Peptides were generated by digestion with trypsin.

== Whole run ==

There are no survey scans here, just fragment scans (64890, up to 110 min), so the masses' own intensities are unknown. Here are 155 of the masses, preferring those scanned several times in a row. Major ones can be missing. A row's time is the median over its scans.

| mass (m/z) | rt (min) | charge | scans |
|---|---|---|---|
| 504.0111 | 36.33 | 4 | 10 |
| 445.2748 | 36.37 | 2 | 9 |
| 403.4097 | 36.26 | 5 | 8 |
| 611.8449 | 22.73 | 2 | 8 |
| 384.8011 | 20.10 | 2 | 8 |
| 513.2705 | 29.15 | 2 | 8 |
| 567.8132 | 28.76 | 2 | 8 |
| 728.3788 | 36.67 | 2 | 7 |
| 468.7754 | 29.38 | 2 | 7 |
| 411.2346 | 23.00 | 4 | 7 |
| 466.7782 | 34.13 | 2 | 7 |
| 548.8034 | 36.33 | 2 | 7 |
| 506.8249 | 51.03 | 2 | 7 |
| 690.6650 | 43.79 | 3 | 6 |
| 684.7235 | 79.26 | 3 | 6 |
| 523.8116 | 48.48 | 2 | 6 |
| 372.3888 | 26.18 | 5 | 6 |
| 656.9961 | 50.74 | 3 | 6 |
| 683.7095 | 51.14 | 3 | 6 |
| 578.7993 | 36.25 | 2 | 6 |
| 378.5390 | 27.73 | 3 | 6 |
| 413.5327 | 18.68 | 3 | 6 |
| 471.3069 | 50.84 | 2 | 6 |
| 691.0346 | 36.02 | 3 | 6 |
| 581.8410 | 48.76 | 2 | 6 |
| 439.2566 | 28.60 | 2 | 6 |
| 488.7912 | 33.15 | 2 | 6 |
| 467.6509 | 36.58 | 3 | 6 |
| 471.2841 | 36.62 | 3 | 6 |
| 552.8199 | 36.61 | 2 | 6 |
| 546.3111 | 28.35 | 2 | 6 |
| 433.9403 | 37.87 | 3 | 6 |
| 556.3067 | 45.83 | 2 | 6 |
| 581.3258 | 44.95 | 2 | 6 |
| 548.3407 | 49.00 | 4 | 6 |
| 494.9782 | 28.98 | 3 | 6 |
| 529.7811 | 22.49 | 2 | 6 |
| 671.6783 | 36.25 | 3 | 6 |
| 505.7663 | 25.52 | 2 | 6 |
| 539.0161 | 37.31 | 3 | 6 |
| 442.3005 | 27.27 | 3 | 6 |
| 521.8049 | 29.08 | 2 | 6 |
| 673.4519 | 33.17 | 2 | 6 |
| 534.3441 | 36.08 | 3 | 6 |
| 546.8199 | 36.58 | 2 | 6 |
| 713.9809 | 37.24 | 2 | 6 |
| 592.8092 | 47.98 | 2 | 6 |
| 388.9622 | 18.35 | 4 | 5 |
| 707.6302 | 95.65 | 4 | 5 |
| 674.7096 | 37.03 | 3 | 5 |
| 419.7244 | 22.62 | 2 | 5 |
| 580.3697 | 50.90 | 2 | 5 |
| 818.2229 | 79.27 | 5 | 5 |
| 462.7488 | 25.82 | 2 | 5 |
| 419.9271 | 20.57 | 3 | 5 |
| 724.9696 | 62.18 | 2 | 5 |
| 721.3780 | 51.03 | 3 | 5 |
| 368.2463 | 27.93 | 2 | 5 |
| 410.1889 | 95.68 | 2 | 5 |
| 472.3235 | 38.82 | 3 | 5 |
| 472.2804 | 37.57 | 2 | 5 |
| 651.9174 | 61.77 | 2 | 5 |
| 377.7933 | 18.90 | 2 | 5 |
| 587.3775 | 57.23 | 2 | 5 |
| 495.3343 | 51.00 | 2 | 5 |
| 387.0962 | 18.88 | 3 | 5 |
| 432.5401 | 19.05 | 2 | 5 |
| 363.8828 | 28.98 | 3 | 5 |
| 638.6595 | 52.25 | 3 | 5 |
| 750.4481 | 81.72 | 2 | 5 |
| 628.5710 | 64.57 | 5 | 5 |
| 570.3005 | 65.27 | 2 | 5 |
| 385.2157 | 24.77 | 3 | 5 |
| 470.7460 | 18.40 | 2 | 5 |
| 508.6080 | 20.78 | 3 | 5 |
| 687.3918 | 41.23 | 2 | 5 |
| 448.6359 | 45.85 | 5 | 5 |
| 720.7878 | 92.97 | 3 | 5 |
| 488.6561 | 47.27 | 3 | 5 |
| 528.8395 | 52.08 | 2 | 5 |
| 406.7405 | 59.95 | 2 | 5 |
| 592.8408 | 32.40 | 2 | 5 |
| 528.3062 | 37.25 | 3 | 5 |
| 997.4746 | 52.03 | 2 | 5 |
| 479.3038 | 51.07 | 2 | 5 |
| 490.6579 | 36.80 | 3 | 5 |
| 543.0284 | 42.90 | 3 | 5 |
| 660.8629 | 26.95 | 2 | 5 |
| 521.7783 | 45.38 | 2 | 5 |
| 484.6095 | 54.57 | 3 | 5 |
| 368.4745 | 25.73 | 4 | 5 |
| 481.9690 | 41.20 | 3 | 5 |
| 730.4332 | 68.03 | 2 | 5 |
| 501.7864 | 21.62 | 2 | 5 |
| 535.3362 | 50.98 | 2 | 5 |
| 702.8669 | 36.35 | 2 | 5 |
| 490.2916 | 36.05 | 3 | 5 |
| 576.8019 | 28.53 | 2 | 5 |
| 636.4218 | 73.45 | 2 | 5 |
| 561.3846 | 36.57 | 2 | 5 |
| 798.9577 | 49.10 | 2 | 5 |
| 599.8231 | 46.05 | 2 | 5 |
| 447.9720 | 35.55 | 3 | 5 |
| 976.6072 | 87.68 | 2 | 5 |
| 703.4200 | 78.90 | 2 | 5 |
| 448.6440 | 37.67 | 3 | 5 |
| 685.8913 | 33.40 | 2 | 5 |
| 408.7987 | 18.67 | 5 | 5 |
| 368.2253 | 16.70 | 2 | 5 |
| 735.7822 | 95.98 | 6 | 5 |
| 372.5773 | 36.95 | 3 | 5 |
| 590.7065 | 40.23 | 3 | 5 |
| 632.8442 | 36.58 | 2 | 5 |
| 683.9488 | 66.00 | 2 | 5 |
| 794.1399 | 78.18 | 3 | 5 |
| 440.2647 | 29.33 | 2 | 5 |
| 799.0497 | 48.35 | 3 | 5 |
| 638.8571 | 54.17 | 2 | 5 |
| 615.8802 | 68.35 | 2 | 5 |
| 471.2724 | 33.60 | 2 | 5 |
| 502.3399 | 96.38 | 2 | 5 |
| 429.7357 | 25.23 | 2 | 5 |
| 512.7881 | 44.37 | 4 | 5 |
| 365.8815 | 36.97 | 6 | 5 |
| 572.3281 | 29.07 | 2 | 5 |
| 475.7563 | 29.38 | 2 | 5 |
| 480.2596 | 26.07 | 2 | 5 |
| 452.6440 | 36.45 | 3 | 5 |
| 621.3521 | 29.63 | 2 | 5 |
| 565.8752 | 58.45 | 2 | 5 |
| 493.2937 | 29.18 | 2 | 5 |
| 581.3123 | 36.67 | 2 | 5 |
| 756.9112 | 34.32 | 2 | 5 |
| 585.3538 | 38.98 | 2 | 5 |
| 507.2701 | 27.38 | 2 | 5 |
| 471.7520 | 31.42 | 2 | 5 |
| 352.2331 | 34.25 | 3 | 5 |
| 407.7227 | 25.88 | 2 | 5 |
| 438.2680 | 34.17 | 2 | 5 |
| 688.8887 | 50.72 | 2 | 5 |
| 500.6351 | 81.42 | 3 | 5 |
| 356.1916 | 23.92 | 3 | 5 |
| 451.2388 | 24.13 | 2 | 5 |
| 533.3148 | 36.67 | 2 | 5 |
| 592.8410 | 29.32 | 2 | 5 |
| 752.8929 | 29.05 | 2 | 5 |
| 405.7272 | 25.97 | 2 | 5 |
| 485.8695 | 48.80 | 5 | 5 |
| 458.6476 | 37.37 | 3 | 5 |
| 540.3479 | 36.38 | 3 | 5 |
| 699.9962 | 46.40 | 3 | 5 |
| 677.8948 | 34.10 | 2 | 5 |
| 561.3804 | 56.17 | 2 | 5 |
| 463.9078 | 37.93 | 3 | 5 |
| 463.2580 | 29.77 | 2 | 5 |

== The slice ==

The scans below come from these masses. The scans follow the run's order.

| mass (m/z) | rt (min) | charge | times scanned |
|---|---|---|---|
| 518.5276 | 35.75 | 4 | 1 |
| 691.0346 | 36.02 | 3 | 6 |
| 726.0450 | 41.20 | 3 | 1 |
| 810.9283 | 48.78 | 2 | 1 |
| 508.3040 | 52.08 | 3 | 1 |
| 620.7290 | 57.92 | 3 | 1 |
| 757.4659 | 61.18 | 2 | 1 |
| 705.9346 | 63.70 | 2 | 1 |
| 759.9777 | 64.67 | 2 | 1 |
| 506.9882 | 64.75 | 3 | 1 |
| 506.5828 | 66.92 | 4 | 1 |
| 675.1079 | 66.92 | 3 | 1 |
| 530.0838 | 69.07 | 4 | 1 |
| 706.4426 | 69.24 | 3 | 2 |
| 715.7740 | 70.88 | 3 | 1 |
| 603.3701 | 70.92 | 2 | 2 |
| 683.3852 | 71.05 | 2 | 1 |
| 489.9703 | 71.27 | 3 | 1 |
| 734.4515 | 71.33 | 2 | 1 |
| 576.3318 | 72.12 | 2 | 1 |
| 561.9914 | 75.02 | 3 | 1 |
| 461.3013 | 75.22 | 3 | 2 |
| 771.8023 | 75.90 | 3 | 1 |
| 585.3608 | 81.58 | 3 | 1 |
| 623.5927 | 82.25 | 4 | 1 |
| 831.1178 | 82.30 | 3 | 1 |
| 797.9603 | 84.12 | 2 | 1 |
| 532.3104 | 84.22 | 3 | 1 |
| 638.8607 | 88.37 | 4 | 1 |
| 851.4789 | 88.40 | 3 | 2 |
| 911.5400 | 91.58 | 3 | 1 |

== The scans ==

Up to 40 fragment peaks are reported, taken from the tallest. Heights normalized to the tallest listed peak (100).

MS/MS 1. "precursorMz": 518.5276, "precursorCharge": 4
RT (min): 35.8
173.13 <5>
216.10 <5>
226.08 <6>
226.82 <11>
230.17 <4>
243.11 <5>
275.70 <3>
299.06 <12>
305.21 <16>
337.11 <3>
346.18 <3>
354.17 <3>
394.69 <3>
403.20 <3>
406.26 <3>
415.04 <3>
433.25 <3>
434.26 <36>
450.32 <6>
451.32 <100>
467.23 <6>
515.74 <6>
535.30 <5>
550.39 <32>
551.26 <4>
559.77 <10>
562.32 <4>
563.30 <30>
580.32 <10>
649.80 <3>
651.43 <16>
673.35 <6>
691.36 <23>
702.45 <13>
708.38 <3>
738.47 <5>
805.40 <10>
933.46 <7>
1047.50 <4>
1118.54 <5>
Peak assignments:
- 451.32: y1
- 550.39: y2
- 275.70: y2(2+)
- 651.43: y3
- 738.47: y4
- 434.26: b1
- 563.30: b2
- 691.36: b3
- 805.40: b4
- 933.46: b5
- 1047.50: b6
- 1118.54: b7
- 673.35: b3-H2O
- 406.26: a1
- 535.30: a2
- 216.10: internal-NT
- 243.11: internal-QN
- 305.21: whole tag
Interpretation: [TMTpro]-EEQNQNANTSTVK[TMTpro]
Confidence in the match: high

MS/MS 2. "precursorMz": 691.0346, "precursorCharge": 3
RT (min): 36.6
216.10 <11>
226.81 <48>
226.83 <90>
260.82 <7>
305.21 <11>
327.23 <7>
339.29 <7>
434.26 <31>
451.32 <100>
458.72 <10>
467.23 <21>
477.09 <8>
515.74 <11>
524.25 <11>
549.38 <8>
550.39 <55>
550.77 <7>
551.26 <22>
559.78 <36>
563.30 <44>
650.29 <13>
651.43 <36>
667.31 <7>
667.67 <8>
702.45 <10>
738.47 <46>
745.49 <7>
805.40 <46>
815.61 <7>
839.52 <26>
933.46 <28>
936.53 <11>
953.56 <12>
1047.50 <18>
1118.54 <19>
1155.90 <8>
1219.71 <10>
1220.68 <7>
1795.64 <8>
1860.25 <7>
Same neutral mass as scan 1, in a different charge state. Shared peaks include that scan's b4, b5, b6, b7, y1, y2, y3 and y4.
Peak assignments:
- 451.32: y1
- 550.39: y2
- 651.43: y3
- 738.47: y4
- 839.52: y5
- 953.56: y6
- 434.26: b1
- 563.30: b2
- 805.40: b4
- 933.46: b5
- 1047.50: b6
- 1118.54: b7
- 936.53: y6-NH3
- 216.10: internal-NT
- 305.21: whole tag
Interpretation: [TMTpro]-EEQNQNANTSTVK[TMTpro]
Confidence in the match: high

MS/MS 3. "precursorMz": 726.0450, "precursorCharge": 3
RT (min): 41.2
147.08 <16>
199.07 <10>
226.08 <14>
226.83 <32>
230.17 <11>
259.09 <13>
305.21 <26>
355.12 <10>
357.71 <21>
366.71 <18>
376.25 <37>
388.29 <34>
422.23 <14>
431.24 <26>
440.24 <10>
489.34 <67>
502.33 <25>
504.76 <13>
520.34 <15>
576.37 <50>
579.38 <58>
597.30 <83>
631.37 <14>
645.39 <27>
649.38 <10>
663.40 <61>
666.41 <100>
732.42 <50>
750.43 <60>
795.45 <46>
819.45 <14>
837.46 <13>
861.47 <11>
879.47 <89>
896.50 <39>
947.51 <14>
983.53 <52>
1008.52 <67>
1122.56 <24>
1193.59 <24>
Peak assignments:
- 147.08: y1
- 579.38: y2
- 666.41: y3
- 795.45: y4
- 896.50: y5
- 983.53: y6
- 376.25: b1
- 489.34: b2
- 576.37: b3
- 663.40: b4
- 750.43: b5
- 879.47: b6
- 1008.52: b7
- 1122.56: b8
- 1193.59: b9
- 649.38: y3-NH3
- 440.24: y5-NH3(2+)
- 645.39: b4-H2O
- 732.42: b5-H2O
- 861.47: b6-H2O
- 259.09: internal-Q[Deamidated]E
- 502.33: internal-SK[TMTpro]-H2O
- 520.34: internal-SK[TMTpro]
- 305.21: whole tag
Interpretation: [TMTpro]-AISSSQ[Deamidated]ENASTESK[TMTpro]Q
Confidence in the match: high

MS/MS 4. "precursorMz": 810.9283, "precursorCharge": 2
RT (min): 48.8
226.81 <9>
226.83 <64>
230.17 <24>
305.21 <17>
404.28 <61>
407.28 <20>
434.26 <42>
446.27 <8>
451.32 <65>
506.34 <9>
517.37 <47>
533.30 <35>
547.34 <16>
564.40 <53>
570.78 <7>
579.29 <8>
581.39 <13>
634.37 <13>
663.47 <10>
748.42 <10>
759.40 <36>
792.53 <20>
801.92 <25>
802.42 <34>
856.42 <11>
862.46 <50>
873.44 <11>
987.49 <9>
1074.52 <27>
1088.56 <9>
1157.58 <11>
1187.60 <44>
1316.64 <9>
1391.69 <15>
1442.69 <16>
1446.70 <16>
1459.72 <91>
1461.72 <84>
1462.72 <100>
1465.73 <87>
Peak assignments:
- 446.27: y4
- 533.30: y5
- 759.40: y7
- 873.44: y8
- 987.49: y9
- 1074.52: y10
- 1187.60: y11
- 434.26: b1
- 547.34: b2
- 634.37: b3
- 748.42: b4
- 862.46: b5
- 1088.56: b7
- 856.42: y8-NH3
- 1157.58: b8-H2O
- 801.92: parent-H2O(2+)
- 802.42: parent-NH3(2+)
- 305.21: whole tag
Interpretation: [TMTpro]-ELSNNPESLASR
Confidence in the match: high

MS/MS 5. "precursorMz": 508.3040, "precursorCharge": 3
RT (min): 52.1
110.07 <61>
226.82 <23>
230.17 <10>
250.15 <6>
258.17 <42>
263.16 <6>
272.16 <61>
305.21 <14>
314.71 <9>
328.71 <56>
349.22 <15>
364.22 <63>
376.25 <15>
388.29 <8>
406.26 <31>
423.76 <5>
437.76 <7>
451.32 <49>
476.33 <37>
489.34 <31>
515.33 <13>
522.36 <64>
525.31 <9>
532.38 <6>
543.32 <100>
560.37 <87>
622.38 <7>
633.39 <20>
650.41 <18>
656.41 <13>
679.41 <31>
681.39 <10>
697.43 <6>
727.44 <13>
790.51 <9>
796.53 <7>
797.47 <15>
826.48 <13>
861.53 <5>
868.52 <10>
Peak assignments:
- 451.32: y1
- 622.38: y3
- 679.41: y4
- 826.48: y5
- 376.25: b1
- 489.34: b2
- 560.37: b3
- 697.43: b4
- 349.22: b4(2+)
- 532.38: a3
- 110.07: immonium H
- 305.21: whole tag
Interpretation: [TMTpro]-ALAHFGGNK[TMTpro]
Confidence in the match: high

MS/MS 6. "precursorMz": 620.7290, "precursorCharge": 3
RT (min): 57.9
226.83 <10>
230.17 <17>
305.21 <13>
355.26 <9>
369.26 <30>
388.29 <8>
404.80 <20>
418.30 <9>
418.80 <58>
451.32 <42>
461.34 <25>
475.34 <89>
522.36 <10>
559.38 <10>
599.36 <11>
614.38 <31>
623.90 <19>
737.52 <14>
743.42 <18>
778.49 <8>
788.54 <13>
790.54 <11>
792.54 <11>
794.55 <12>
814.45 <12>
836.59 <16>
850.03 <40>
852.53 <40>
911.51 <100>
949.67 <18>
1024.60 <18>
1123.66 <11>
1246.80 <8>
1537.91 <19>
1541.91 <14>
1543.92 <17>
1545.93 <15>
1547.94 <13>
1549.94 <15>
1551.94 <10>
Peak assignments:
- 451.32: y1
- 614.38: y2
- 743.42: y3
- 911.51: y5
- 1024.60: y6
- 1123.66: y7
- 737.52: b1
- 369.26: b1(2+)
- 836.59: b2
- 418.80: b2(2+)
- 949.67: b3
- 475.34: b3(2+)
- 559.38: b5(2+)
- 1246.80: b6
- 623.90: b6(2+)
- 305.21: whole tag
Interpretation: [TMTpro]-K[TMTpro]VLPAEYK[TMTpro]
Confidence in the match: high

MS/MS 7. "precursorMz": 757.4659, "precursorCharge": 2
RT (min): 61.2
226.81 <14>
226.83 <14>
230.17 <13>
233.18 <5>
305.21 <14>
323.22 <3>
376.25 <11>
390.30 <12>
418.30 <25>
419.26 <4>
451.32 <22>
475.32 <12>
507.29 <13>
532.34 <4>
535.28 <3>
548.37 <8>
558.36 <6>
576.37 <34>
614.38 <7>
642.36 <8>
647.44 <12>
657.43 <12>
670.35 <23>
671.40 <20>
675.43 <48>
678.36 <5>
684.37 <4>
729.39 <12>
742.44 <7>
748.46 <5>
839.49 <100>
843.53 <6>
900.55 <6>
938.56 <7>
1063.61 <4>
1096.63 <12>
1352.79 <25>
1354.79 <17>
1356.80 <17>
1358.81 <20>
Peak assignments:
- 451.32: y1
- 614.38: y2
- 671.40: y3
- 742.44: y4
- 839.49: y5
- 938.56: y6
- 1096.63: y8
- 418.30: b1
- 475.32: b2
- 576.37: b3
- 675.43: b4
- 843.53: b6
- 900.55: b7
- 1063.61: b8
- 558.36: b3-H2O
- 657.43: b4-H2O
- 390.30: a1
- 548.37: a3
- 647.44: a4
- 748.46: parent-H2O(2+)
- 305.21: whole tag
Interpretation: [TMTpro]-LGTVPAGYK[TMTpro]
Confidence in the match: high

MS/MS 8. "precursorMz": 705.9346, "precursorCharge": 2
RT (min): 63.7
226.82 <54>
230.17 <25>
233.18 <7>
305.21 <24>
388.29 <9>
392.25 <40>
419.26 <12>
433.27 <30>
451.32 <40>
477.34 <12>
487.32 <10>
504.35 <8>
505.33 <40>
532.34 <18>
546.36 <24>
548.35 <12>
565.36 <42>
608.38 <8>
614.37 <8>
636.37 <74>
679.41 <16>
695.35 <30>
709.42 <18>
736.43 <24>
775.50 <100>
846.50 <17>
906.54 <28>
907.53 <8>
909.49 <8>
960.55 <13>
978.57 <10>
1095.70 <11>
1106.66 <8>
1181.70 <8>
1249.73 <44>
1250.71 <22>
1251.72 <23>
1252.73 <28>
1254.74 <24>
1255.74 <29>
Peak assignments:
- 451.32: y1
- 565.36: y2
- 775.50: y4
- 906.54: y5
- 392.25: b1
- 505.33: b2
- 636.37: b3
- 846.50: b5
- 960.55: b6
- 487.32: b2-H2O
- 477.34: a2
- 608.38: a3
- 305.21: whole tag
Interpretation: [TMTpro]-SIMPINK[TMTpro]
Confidence in the match: low
Not ruled out: [TMTpro]-SIMPLNK[TMTpro] [very low]

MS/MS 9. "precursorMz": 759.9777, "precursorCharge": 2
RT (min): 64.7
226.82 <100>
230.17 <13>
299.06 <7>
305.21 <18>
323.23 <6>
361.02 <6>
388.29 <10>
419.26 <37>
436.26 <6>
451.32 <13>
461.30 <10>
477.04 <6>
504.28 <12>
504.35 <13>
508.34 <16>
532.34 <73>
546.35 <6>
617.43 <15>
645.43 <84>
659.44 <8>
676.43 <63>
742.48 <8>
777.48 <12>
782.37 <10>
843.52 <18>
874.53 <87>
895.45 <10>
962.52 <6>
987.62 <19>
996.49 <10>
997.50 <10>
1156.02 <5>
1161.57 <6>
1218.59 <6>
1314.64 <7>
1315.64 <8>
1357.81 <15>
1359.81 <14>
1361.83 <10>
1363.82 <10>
Peak assignments:
- 451.32: y1
- 508.34: y2
- 676.43: y4
- 777.48: y5
- 874.53: y6
- 987.62: y7
- 419.26: b1
- 532.34: b2
- 645.43: b3
- 742.48: b4
- 843.52: b5
- 504.35: a2
- 617.43: a3
- 305.21: whole tag
Interpretation: [TMTpro]-NLLPTPAGK[TMTpro]
Confidence in the match: high

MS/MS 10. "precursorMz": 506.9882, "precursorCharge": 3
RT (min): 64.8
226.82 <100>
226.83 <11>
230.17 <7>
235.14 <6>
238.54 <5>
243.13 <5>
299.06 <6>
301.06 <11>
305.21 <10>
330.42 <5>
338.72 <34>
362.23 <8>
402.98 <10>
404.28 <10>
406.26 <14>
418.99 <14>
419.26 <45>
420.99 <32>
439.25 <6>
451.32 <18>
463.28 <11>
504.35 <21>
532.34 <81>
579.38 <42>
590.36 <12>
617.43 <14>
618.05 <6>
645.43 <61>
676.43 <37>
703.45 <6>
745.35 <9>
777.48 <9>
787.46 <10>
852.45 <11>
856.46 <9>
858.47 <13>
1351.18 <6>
The same neutral mass as scan 9, in a different charge state and at about the same time. Recurring here: scan 9's b1, b2, b3, y1, y4 and y5.
Peak assignments:
- 451.32: y1
- 579.38: y3
- 676.43: y4
- 338.72: y4(2+)
- 777.48: y5
- 419.26: b1
- 532.34: b2
- 645.43: b3
- 504.35: a2
- 617.43: a3
- 305.21: whole tag
Interpretation: [TMTpro]-NLLPTPAGK[TMTpro]
Confidence in the match: high

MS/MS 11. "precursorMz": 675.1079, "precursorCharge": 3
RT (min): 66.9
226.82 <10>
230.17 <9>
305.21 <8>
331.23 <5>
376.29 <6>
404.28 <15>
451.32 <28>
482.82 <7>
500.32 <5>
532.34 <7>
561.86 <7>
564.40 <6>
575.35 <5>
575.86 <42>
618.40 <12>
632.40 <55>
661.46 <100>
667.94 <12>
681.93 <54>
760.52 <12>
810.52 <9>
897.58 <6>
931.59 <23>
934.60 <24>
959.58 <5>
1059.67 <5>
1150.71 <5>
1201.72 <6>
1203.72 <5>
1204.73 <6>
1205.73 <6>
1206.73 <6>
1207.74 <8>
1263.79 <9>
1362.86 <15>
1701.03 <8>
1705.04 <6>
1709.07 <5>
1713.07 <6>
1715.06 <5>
Peak assignments:
- 451.32: y1
- 564.40: y2
- 661.46: y3
- 331.23: y3(2+)
- 760.52: y4
- 1059.67: y7
- 810.52: y9(2+)
- 404.28: b1
- 532.34: b2
- 482.82: b3(2+)
- 1150.71: b5
- 575.86: b5(2+)
- 1263.79: b6
- 632.40: b6(2+)
- 1362.86: b7
- 681.93: b7(2+)
- 376.29: a1
- 305.21: whole tag
Interpretation: [TMTpro]-VQK[TMTpro]GELVPLK[TMTpro]
Confidence in the match: high

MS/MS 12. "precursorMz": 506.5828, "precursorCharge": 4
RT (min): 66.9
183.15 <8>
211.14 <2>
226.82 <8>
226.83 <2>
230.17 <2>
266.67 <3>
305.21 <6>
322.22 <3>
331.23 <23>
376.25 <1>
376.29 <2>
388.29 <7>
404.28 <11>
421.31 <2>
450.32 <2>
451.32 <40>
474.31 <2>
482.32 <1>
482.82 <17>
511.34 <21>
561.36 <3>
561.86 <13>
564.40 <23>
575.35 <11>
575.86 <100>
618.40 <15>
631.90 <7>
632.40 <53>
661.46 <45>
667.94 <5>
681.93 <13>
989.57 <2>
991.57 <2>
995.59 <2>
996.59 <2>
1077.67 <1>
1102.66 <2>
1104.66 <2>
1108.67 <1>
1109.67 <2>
The same neutral mass as scan 11, at another charge and at about the same time. The peaks in common include scan 11's b3(2+), b5(2+), b6(2+), b7(2+), y1, y2, y3 and y3(2+).
Peak assignments:
- 451.32: y1
- 564.40: y2
- 661.46: y3
- 331.23: y3(2+)
- 404.28: b1
- 482.82: b3(2+)
- 511.34: b4(2+)
- 575.86: b5(2+)
- 632.40: b6(2+)
- 681.93: b7(2+)
- 474.31: b3-NH3(2+)
- 376.29: a1
- 183.15: internal-PL-CO
- 211.14: internal-PL
- 305.21: whole tag
Interpretation: [TMTpro]-VQK[TMTpro]GELVPLK[TMTpro]
Confidence in the match: high

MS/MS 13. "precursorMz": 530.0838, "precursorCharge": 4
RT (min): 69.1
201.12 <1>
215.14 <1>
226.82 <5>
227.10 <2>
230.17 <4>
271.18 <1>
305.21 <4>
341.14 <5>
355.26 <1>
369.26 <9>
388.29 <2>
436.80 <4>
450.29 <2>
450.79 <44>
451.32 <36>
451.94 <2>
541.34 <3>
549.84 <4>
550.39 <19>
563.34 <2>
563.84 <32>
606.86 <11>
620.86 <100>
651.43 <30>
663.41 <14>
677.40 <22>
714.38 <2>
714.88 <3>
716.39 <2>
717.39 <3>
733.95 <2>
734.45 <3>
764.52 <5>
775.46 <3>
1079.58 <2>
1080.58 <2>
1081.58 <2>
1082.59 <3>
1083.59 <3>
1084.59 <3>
Peak assignments:
- 451.32: y1
- 550.39: y2
- 651.43: y3
- 764.52: y4
- 369.26: b1(2+)
- 450.79: b2(2+)
- 563.84: b4(2+)
- 620.86: b5(2+)
- 677.40: b6(2+)
- 733.95: b7(2+)
- 775.46: b8-H2O(2+)
- 201.12: internal-TV
- 215.14: internal-LT
- 227.10: internal-PE
- 341.14: internal-PEN
- 305.21: whole tag
- 734.45: b7(2+) isotope
Interpretation: [TMTpro]-K[TMTpro]YPENILTVK[TMTpro]
Confidence in the match: high

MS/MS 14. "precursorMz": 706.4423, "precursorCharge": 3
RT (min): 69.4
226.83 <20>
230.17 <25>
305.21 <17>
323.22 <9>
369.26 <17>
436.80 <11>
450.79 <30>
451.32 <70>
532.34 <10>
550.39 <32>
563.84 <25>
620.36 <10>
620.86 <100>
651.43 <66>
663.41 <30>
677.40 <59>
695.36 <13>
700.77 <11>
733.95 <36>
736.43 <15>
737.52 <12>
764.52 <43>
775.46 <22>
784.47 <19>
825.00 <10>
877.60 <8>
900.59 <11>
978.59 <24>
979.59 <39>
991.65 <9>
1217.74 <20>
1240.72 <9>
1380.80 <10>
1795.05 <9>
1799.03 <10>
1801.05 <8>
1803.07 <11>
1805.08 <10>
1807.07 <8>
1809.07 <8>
Same neutral mass as scan 13, at another charge and at about the same time. The peaks in common include that scan's b4(2+), b5(2+), b6(2+), b7(2+), y1, y2, y3 and y4.
Peak assignments:
- 451.32: y1
- 550.39: y2
- 651.43: y3
- 764.52: y4
- 877.60: y5
- 991.65: y6
- 1217.74: y8
- 1380.80: y9
- 737.52: b1
- 369.26: b1(2+)
- 450.79: b2(2+)
- 563.84: b4(2+)
- 1240.72: b5
- 620.86: b5(2+)
- 677.40: b6(2+)
- 733.95: b7(2+)
- 784.47: b8(2+)
- 775.46: b8-H2O(2+)
- 825.00: b9-H2O(2+)
- 700.77: parent-NH3(3+)
- 305.21: whole tag
Interpretation: [TMTpro]-K[TMTpro]YPENILTVK[TMTpro]
Confidence in the match: high

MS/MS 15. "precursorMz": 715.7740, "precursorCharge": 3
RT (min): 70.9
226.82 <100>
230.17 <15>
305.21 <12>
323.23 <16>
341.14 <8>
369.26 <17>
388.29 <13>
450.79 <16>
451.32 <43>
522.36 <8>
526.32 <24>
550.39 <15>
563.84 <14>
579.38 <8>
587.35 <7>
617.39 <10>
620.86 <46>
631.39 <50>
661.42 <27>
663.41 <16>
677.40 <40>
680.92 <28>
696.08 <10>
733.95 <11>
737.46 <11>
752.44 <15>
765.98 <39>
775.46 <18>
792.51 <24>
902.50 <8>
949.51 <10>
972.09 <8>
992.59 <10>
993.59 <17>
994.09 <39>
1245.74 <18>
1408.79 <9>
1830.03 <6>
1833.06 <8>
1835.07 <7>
Against scan 13, this peptide measures about 27.99 Da heavier. The peaks in common include scan 13's b1(2+), b2(2+), b4(2+), b5(2+), b6(2+), b7(2+), y1 and y2. Shifted by that mass: that scan's y4 to 792.51.
Peak assignments:
- 451.32: y1
- 550.39: y2
- 792.51: y4
- 1245.74: y8
- 1408.79: y9
- 369.26: b1(2+)
- 450.79: b2(2+)
- 563.84: b4(2+)
- 620.86: b5(2+)
- 677.40: b6(2+)
- 733.95: b7(2+)
- 661.42: y3-H2O
- 341.14: internal-PEN
- 305.21: whole tag
Interpretation: [TMTpro]-K[TMTpro]YPENILT[Formyl]VK[TMTpro]
Confidence in the match: fairly high

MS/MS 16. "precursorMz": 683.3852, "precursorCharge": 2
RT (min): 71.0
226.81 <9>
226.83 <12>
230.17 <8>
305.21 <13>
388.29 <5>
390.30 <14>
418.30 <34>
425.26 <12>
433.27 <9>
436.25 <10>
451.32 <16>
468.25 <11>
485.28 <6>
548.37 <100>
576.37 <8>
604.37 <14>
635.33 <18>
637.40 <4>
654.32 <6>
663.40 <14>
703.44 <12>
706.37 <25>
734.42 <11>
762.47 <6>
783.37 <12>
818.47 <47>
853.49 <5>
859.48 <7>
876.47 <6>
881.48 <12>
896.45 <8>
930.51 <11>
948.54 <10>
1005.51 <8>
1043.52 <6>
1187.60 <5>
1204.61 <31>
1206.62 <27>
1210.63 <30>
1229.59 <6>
Peak assignments:
- 485.28: y5
- 859.48: y9
- 930.51: y10
- 436.25: b1
- 734.42: b5
- 881.48: b6
- 468.25: y5-NH3
- 853.49: a6
- 305.21: whole tag
Interpretation: [TMTpro]-MAGLGFPGGVR
Confidence in the match: fairly high
Probable second peptide in the scan: [TMTpro]-QSDALGEFIENDHLR (3+), giving y3 425.26, b3 635.33, y5 654.32, b4 706.37, y6 783.37, b6 876.47, y7 896.45, b7 1005.51, y8 1043.52, y10 1229.59

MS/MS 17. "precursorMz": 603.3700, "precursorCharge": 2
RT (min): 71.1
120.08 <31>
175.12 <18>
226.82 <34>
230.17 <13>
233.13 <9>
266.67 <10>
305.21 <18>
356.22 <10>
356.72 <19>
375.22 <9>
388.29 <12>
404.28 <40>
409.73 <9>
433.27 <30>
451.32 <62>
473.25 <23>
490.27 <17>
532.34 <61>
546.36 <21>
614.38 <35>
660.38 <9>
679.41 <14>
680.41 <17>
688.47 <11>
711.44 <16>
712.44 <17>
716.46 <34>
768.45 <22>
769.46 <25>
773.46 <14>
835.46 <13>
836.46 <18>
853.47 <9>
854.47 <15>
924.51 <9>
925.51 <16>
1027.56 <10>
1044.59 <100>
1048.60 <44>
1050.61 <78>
Peak assignments:
- 175.12: y1
- 490.27: y4
- 660.38: y6
- 773.46: y7
- 433.27: b1
- 546.36: b2
- 716.46: b4
- 473.25: y4-NH3
- 688.47: a4
- 120.08: immonium F
- 305.21: whole tag
Interpretation: [TMTpro]-QLGIPFAR
Confidence in the match: high
Probable second peptide in the scan: [TMTpro]-VQFSSAIGPYK[TMTpro] (3+), giving y1 451.32, b2 532.34, y2 614.38, b3 679.41, y3 711.44, y4 768.45, b5 853.47, b6 924.51

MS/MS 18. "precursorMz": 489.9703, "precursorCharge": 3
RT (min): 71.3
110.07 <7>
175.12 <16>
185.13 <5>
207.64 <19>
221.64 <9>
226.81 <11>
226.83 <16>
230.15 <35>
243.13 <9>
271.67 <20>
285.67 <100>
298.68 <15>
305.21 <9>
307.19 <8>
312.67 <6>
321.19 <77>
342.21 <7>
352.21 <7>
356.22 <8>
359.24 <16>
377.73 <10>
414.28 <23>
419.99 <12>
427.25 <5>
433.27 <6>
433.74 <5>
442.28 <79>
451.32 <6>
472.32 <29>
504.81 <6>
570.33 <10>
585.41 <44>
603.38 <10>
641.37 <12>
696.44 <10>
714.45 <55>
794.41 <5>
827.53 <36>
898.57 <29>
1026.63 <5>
Peak assignments:
- 175.12: y1
- 359.24: y3
- 472.32: y4
- 585.41: y5
- 714.45: y6
- 827.53: y7
- 898.57: y8
- 1026.63: y9
- 442.28: b1
- 221.64: b1(2+)
- 570.33: b2
- 285.67: b2(2+)
- 641.37: b3
- 321.19: b3(2+)
- 377.73: b4(2+)
- 342.21: y3-NH3
- 696.44: y6-H2O
- 504.81: y9-H2O(2+)
- 312.67: b3-NH3(2+)
- 433.74: b5-NH3(2+)
- 185.13: internal-AL
- 243.13: internal-LE
- 356.22: internal-LEL
- 427.25: internal-ALEL
- 110.07: immonium H
- 305.21: whole tag
Interpretation: [TMTpro]-HQALELLALR
Confidence in the match: high

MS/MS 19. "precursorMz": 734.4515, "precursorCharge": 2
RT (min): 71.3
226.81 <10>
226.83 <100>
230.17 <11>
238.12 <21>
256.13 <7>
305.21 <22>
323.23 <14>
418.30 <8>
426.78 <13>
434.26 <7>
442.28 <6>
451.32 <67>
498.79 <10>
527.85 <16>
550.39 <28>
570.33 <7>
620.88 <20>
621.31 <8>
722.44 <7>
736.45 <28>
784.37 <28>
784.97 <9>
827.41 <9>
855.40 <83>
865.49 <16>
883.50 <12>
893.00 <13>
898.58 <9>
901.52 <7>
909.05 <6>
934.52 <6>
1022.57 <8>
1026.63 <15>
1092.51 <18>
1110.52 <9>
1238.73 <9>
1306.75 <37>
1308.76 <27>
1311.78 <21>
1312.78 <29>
The same neutral mass as scan 18, in a different charge state and at about the same time. Recurring here: that scan's b1, b2, y8 and y9.
Peak assignments:
- 898.58: y8
- 1026.63: y9
- 442.28: b1
- 570.33: b2
- 883.50: b5
- 498.79: b6(2+)
- 736.45: b4-H2O
- 865.49: b5-H2O
- 305.21: whole tag
Interpretation: [TMTpro]-HQALELLALR
Confidence in the match: fairly high

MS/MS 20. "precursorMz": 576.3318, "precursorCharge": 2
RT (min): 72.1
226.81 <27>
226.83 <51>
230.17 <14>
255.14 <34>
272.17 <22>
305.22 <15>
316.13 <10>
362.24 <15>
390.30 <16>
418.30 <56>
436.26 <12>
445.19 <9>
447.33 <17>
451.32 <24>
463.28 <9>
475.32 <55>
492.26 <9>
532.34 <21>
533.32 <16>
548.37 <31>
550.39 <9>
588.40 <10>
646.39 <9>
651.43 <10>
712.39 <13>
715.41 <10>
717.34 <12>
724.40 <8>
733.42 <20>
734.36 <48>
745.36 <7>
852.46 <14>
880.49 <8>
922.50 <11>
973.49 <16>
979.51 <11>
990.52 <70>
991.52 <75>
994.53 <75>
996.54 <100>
Peak assignments:
- 272.17: y2
- 734.36: y6
- 418.30: b1
- 646.39: b3
- 733.42: b4
- 880.49: b5
- 255.14: y2-NH3
- 717.34: y6-NH3
- 715.41: b4-H2O
- 390.30: a1
- 316.13: internal-PMS
- 305.22: whole tag
Interpretation: [TMTpro]-LPMSFPR
Confidence in the match: fairly high

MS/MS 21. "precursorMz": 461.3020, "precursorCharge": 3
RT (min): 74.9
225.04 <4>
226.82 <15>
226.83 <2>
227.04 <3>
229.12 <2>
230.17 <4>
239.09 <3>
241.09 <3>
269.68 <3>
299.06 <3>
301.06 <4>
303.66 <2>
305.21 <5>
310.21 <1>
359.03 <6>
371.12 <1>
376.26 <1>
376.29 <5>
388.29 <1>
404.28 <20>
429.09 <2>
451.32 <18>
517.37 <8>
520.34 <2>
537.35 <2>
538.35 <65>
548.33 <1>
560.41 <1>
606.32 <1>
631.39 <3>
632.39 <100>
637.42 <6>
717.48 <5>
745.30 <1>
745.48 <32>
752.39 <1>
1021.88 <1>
Peak assignments:
- 451.32: y1
- 538.35: y2
- 269.68: y2(2+)
- 637.42: y3
- 404.28: b1
- 517.37: b2
- 632.39: b3
- 745.48: b4
- 520.34: y2-H2O
- 310.21: y3-H2O(2+)
- 376.29: a1
- 717.48: a4
- 229.12: internal-ID
- 305.21: whole tag
Interpretation: [TMTpro]-VIDLVSK[TMTpro]
Confidence in the match: medium
Not ruled out: [TMTpro]-VIDIVSK[TMTpro] [very low]

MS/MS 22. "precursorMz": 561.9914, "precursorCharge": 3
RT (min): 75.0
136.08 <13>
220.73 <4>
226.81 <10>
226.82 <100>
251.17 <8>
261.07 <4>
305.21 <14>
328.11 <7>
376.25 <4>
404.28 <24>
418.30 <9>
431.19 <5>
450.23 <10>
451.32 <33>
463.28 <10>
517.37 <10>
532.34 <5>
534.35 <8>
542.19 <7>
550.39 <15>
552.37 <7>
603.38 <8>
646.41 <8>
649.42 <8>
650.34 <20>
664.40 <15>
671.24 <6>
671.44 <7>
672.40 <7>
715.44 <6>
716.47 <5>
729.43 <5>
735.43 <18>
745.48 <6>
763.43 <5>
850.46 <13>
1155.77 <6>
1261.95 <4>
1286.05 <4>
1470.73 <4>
Peak assignments:
- 450.23: y4
- 650.34: y6
- 763.43: y7
- 850.46: y8
- 404.28: b1
- 664.40: b3
- 735.43: b4
- 136.08: immonium Y
- 305.21: whole tag
Interpretation: [TMTpro]-VPYAVSISLSTSR
Confidence in the match: high

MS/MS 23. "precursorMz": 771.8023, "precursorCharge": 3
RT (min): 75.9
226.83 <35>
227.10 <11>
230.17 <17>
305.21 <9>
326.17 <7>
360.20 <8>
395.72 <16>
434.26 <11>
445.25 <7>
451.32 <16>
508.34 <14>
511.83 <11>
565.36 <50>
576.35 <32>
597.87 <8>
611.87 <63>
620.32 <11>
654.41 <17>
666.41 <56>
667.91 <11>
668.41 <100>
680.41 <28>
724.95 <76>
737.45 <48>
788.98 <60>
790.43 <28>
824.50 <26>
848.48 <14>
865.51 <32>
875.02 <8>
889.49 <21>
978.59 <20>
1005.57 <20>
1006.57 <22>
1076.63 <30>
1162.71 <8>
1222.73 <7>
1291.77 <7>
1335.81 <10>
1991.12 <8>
Peak assignments:
- 451.32: y1
- 508.34: y2
- 565.36: y3
- 666.41: y4
- 737.45: y5
- 865.51: y6
- 978.59: y7
- 1162.71: y9
- 434.26: b1
- 511.83: b4(2+)
- 576.35: b5(2+)
- 1222.73: b6
- 611.87: b6(2+)
- 1335.81: b7
- 668.41: b7(2+)
- 724.95: b8(2+)
- 788.98: b9(2+)
- 824.50: b10(2+)
- 875.02: b11(2+)
- 848.48: y6-NH3
- 305.21: whole tag
Interpretation: [TMTpro]-EGK[TMTpro]VEALLQATGGK[TMTpro]
Confidence in the match: high

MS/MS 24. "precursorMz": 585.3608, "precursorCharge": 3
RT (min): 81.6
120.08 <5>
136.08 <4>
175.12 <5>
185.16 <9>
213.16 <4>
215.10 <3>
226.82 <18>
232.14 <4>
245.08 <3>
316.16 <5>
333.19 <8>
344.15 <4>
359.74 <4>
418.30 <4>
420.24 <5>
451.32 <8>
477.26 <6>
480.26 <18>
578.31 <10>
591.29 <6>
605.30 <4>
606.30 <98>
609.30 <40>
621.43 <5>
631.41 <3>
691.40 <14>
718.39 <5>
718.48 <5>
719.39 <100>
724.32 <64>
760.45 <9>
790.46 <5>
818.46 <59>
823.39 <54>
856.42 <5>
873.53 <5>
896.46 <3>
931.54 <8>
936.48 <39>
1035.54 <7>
Peak assignments:
- 451.32: y1
- 621.43: y3
- 718.48: y4
- 359.74: y4(2+)
- 418.30: b1
- 631.41: b3
- 760.45: b4
- 873.53: b5
- 136.08: immonium Y
Interpretation: [TMTpro]-LNVELYPGLK[TMTpro]
Confidence in the match: fairly high
Probable second peptide in the scan: [TMTpro]-DGEIVIVDEFTGR (3+), giving y1 175.12, y2 232.14, y3 333.19, b2 477.26, y4 480.26, b3 606.30, y5 609.30, b4 719.39, y6 724.32, b5 818.46, y7 823.39, b6 931.54, y8 936.48, y9 1035.54

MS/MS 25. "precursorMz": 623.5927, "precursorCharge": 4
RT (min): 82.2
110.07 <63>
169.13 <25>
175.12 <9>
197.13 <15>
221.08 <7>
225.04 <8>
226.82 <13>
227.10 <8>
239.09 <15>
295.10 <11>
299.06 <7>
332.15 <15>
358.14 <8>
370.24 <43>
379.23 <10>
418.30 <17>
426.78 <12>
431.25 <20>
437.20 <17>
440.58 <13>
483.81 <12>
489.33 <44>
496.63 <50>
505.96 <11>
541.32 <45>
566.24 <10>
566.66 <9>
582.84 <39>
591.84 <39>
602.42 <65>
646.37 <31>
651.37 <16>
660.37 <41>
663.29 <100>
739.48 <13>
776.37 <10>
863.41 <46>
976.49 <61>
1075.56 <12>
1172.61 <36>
Peak assignments:
- 175.12: y1
- 437.20: y3
- 566.24: y4
- 663.29: y5
- 332.15: y5(2+)
- 776.37: y6
- 863.41: y7
- 976.49: y8
- 1075.56: y9
- 1172.61: y10
- 418.30: b1
- 489.33: b2
- 602.42: b3
- 739.48: b4
- 370.24: b4(2+)
- 426.78: b5(2+)
- 483.81: b6(2+)
- 541.32: b7(2+)
- 591.84: b8(2+)
- 660.37: b9(2+)
- 440.58: b9(3+)
- 505.96: b11(3+)
- 582.84: b8-H2O(2+)
- 651.37: b9-H2O(2+)
- 169.13: internal-PV-CO
- 197.13: internal-PV
- 227.10: internal-PE
- 358.14: internal-PEM
- 110.07: immonium H
Interpretation: [TMTpro]-IAIHLNDTHPVLSIPEMMR
Confidence in the match: high

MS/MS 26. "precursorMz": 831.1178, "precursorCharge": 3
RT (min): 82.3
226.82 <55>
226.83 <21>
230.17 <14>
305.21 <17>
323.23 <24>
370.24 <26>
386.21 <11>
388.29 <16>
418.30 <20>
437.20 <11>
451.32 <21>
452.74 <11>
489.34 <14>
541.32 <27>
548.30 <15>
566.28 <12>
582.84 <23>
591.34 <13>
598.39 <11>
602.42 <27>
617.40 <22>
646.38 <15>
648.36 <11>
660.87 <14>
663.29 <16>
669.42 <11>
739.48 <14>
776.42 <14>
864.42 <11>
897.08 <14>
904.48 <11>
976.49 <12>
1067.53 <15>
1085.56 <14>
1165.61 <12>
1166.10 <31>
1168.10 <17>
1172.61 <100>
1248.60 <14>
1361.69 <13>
The same neutral mass as scan 25, in a different charge state and at about the same time. The peaks in common include that scan's b3, b4, b4(2+), b7(2+), y3, y5, y8 and y10.
Peak assignments:
- 437.20: y3
- 663.29: y5
- 976.49: y8
- 1172.61: y10
- 418.30: b1
- 489.34: b2
- 602.42: b3
- 739.48: b4
- 370.24: b4(2+)
- 541.32: b7(2+)
- 582.84: b8-H2O(2+)
- 305.21: whole tag
Interpretation: [TMTpro]-IAIHLNDTHPVLSIPEMMR
Confidence in the match: high

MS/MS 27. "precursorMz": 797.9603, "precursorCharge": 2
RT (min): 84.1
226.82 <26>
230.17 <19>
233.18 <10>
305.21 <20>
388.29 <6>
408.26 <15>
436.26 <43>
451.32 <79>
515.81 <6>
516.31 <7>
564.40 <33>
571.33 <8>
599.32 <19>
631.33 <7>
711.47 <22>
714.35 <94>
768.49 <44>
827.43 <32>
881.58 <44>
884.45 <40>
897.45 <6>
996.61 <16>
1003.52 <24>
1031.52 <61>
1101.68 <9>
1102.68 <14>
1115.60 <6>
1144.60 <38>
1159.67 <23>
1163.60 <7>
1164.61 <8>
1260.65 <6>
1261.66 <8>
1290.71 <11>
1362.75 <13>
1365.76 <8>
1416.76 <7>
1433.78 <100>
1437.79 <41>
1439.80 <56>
Peak assignments:
- 451.32: y1
- 564.40: y2
- 711.47: y3
- 768.49: y4
- 881.58: y5
- 996.61: y6
- 1159.67: y7
- 436.26: b1
- 599.32: b2
- 714.35: b3
- 827.43: b4
- 884.45: b5
- 1031.52: b6
- 1144.60: b7
- 408.26: a1
- 571.33: a2
- 1003.52: a6
- 305.21: whole tag
Interpretation: [TMTpro]-MYDLGFIK[TMTpro]
Confidence in the match: high

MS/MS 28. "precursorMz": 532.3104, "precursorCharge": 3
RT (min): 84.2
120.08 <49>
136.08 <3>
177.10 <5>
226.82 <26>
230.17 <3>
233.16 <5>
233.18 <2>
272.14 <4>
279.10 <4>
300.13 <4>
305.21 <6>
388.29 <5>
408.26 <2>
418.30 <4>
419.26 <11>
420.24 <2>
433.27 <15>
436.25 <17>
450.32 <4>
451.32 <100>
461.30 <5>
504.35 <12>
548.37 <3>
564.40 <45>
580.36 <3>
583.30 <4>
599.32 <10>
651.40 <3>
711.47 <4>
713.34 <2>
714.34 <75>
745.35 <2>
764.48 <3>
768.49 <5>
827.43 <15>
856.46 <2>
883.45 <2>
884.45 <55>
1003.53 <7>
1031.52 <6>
The same neutral mass as scan 27, at another charge and at about the same time. Shared peaks include that scan's b3, b4, b5, b6, y1, y2, y3 and y4.
Peak assignments:
- 451.32: y1
- 564.40: y2
- 711.47: y3
- 768.49: y4
- 436.25: b1
- 599.32: b2
- 714.34: b3
- 827.43: b4
- 884.45: b5
- 1031.52: b6
- 408.26: a1
- 1003.53: a6
- 279.10: internal-YD
- 120.08: immonium F
- 136.08: immonium Y
- 305.21: whole tag
Interpretation: [TMTpro]-MYDLGFIK[TMTpro]
Confidence in the match: high

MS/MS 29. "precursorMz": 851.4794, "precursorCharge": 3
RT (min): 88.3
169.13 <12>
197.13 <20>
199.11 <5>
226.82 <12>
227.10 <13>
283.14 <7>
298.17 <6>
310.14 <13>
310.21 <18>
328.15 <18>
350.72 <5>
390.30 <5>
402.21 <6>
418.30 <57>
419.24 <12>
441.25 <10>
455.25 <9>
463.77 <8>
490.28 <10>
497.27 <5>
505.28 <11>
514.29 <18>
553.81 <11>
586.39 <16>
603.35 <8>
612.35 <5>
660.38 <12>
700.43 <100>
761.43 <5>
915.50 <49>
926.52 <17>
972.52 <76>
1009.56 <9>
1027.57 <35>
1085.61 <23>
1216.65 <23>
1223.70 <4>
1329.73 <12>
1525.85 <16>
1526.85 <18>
Peak assignments:
- 419.24: y3
- 490.28: y4
- 660.38: y6
- 761.43: y7
- 915.50: y9
- 972.52: y10
- 1085.61: y11
- 1216.65: y12
- 1329.73: y13
- 1525.85: y15
- 418.30: b1
- 586.39: b3
- 700.43: b4
- 926.52: b6
- 1027.57: b7
- 1223.70: b9
- 402.21: y3-NH3
- 1009.56: b7-H2O
- 390.30: a1
- 169.13: internal-PV-CO
- 197.13: internal-PV
- 199.11: internal-TP
- 227.10: internal-PE
- 283.14: internal-PAN
- 298.17: internal-TPV
- 310.14: internal-PET-H2O
- 310.21: internal-PVI
- 328.15: internal-PET
- 441.25: internal-PVIM
- 497.27: internal-PGTGIA
- 1526.85: y15 isotope
Interpretation: [TMTpro]-LPANPETPVIMIGPGTGIAPFR
Confidence in the match: high

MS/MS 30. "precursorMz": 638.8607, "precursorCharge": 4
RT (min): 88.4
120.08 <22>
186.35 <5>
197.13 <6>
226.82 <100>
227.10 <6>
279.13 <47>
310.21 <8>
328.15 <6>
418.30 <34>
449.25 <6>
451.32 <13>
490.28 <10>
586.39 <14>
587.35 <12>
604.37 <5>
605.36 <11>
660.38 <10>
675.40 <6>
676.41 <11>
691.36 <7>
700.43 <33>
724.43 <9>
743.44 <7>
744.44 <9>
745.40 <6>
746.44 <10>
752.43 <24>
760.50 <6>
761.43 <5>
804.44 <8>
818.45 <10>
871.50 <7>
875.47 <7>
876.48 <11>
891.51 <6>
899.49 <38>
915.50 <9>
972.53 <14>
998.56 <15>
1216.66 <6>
The same neutral mass as scan 29, in a different charge state and at about the same time. Shared peaks include that scan's b3, b4, y4, y6, y7, y9, y10 and y12.
Peak assignments:
- 490.28: y4
- 660.38: y6
- 761.43: y7
- 818.45: y8
- 915.50: y9
- 972.53: y10
- 1216.66: y12
- 418.30: b1
- 586.39: b3
- 700.43: b4
- 449.25: y9-H2O(2+)
- 310.21: internal-PVI
- 328.15: internal-PET
- 120.08: immonium F
Interpretation: [TMTpro]-LPANPETPVIMIGPGTGIAPFR
Confidence in the match: fairly high

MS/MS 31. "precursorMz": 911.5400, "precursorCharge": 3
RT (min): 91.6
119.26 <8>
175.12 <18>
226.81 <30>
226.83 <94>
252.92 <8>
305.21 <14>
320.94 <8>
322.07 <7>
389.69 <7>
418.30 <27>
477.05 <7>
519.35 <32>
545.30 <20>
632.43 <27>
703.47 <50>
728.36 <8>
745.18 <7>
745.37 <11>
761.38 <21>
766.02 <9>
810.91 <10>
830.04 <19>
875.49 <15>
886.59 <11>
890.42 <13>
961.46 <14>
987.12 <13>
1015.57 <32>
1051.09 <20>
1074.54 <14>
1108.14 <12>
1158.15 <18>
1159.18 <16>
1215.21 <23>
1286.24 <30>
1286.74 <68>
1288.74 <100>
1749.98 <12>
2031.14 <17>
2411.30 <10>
Peak assignments:
- 175.12: y1
- 545.30: y5
- 761.38: y7
- 890.42: y8
- 961.46: y9
- 1074.54: y10
- 1015.57: y16(2+)
- 1051.09: y17(2+)
- 1158.15: y19(2+)
- 418.30: b1
- 519.35: b2
- 632.43: b3
- 703.47: b4
- 830.04: b10(2+)
- 886.59: b11(2+)
- 1215.21: b18(2+)
- 305.21: whole tag
Interpretation: [TMTpro]-LTIAPALLK[TMTpro]ELAESEGAIER
Confidence in the match: high

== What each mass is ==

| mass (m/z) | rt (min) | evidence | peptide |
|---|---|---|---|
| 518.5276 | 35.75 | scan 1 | [TMTpro]-EEQNQNANTSTVK[TMTpro] |
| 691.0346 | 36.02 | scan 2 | [TMTpro]-EEQNQNANTSTVK[TMTpro] |
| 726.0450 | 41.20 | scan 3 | [TMTpro]-AISSSQ[Deamidated]ENASTESK[TMTpro]Q |
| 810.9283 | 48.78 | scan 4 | [TMTpro]-ELSNNPESLASR |
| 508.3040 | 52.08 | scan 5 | [TMTpro]-ALAHFGGNK[TMTpro] |
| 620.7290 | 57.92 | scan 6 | [TMTpro]-K[TMTpro]VLPAEYK[TMTpro] |
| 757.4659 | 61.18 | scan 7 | [TMTpro]-LGTVPAGYK[TMTpro] |
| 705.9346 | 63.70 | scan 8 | [TMTpro]-SIMPINK[TMTpro] (I or L uncertain) |
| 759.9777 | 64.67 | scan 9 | [TMTpro]-NLLPTPAGK[TMTpro] |
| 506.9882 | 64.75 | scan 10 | [TMTpro]-NLLPTPAGK[TMTpro] |
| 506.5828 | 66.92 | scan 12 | [TMTpro]-VQK[TMTpro]GELVPLK[TMTpro] |
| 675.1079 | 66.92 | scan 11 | [TMTpro]-VQK[TMTpro]GELVPLK[TMTpro] |
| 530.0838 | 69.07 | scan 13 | [TMTpro]-K[TMTpro]YPENILTVK[TMTpro] |
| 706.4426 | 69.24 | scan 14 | [TMTpro]-K[TMTpro]YPENILTVK[TMTpro] |
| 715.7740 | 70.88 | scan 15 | [TMTpro]-K[TMTpro]YPENILT[Formyl]VK[TMTpro] |
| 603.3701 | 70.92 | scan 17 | [TMTpro]-QLGIPFAR |
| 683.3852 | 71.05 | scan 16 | [TMTpro]-MAGLGFPGGVR |
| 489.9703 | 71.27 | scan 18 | [TMTpro]-HQALELLALR |
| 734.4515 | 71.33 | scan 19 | [TMTpro]-HQALELLALR |
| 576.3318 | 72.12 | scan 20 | [TMTpro]-LPMSFPR |
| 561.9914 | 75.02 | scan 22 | [TMTpro]-VPYAVSISLSTSR |
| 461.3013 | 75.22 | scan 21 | [TMTpro]-VIDLVSK[TMTpro] (I or L uncertain) |
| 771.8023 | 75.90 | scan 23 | [TMTpro]-EGK[TMTpro]VEALLQATGGK[TMTpro] |
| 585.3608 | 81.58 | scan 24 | [TMTpro]-LNVELYPGLK[TMTpro] |
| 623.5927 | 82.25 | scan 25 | [TMTpro]-IAIHLNDTHPVLSIPEMMR |
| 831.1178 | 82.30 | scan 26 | [TMTpro]-IAIHLNDTHPVLSIPEMMR |
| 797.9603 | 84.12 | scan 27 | [TMTpro]-MYDLGFIK[TMTpro] |
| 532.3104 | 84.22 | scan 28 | [TMTpro]-MYDLGFIK[TMTpro] |
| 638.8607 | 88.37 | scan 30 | [TMTpro]-LPANPETPVIMIGPGTGIAPFR |
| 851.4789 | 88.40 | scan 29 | [TMTpro]-LPANPETPVIMIGPGTGIAPFR |
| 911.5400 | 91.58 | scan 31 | [TMTpro]-LTIAPALLK[TMTpro]ELAESEGAIER |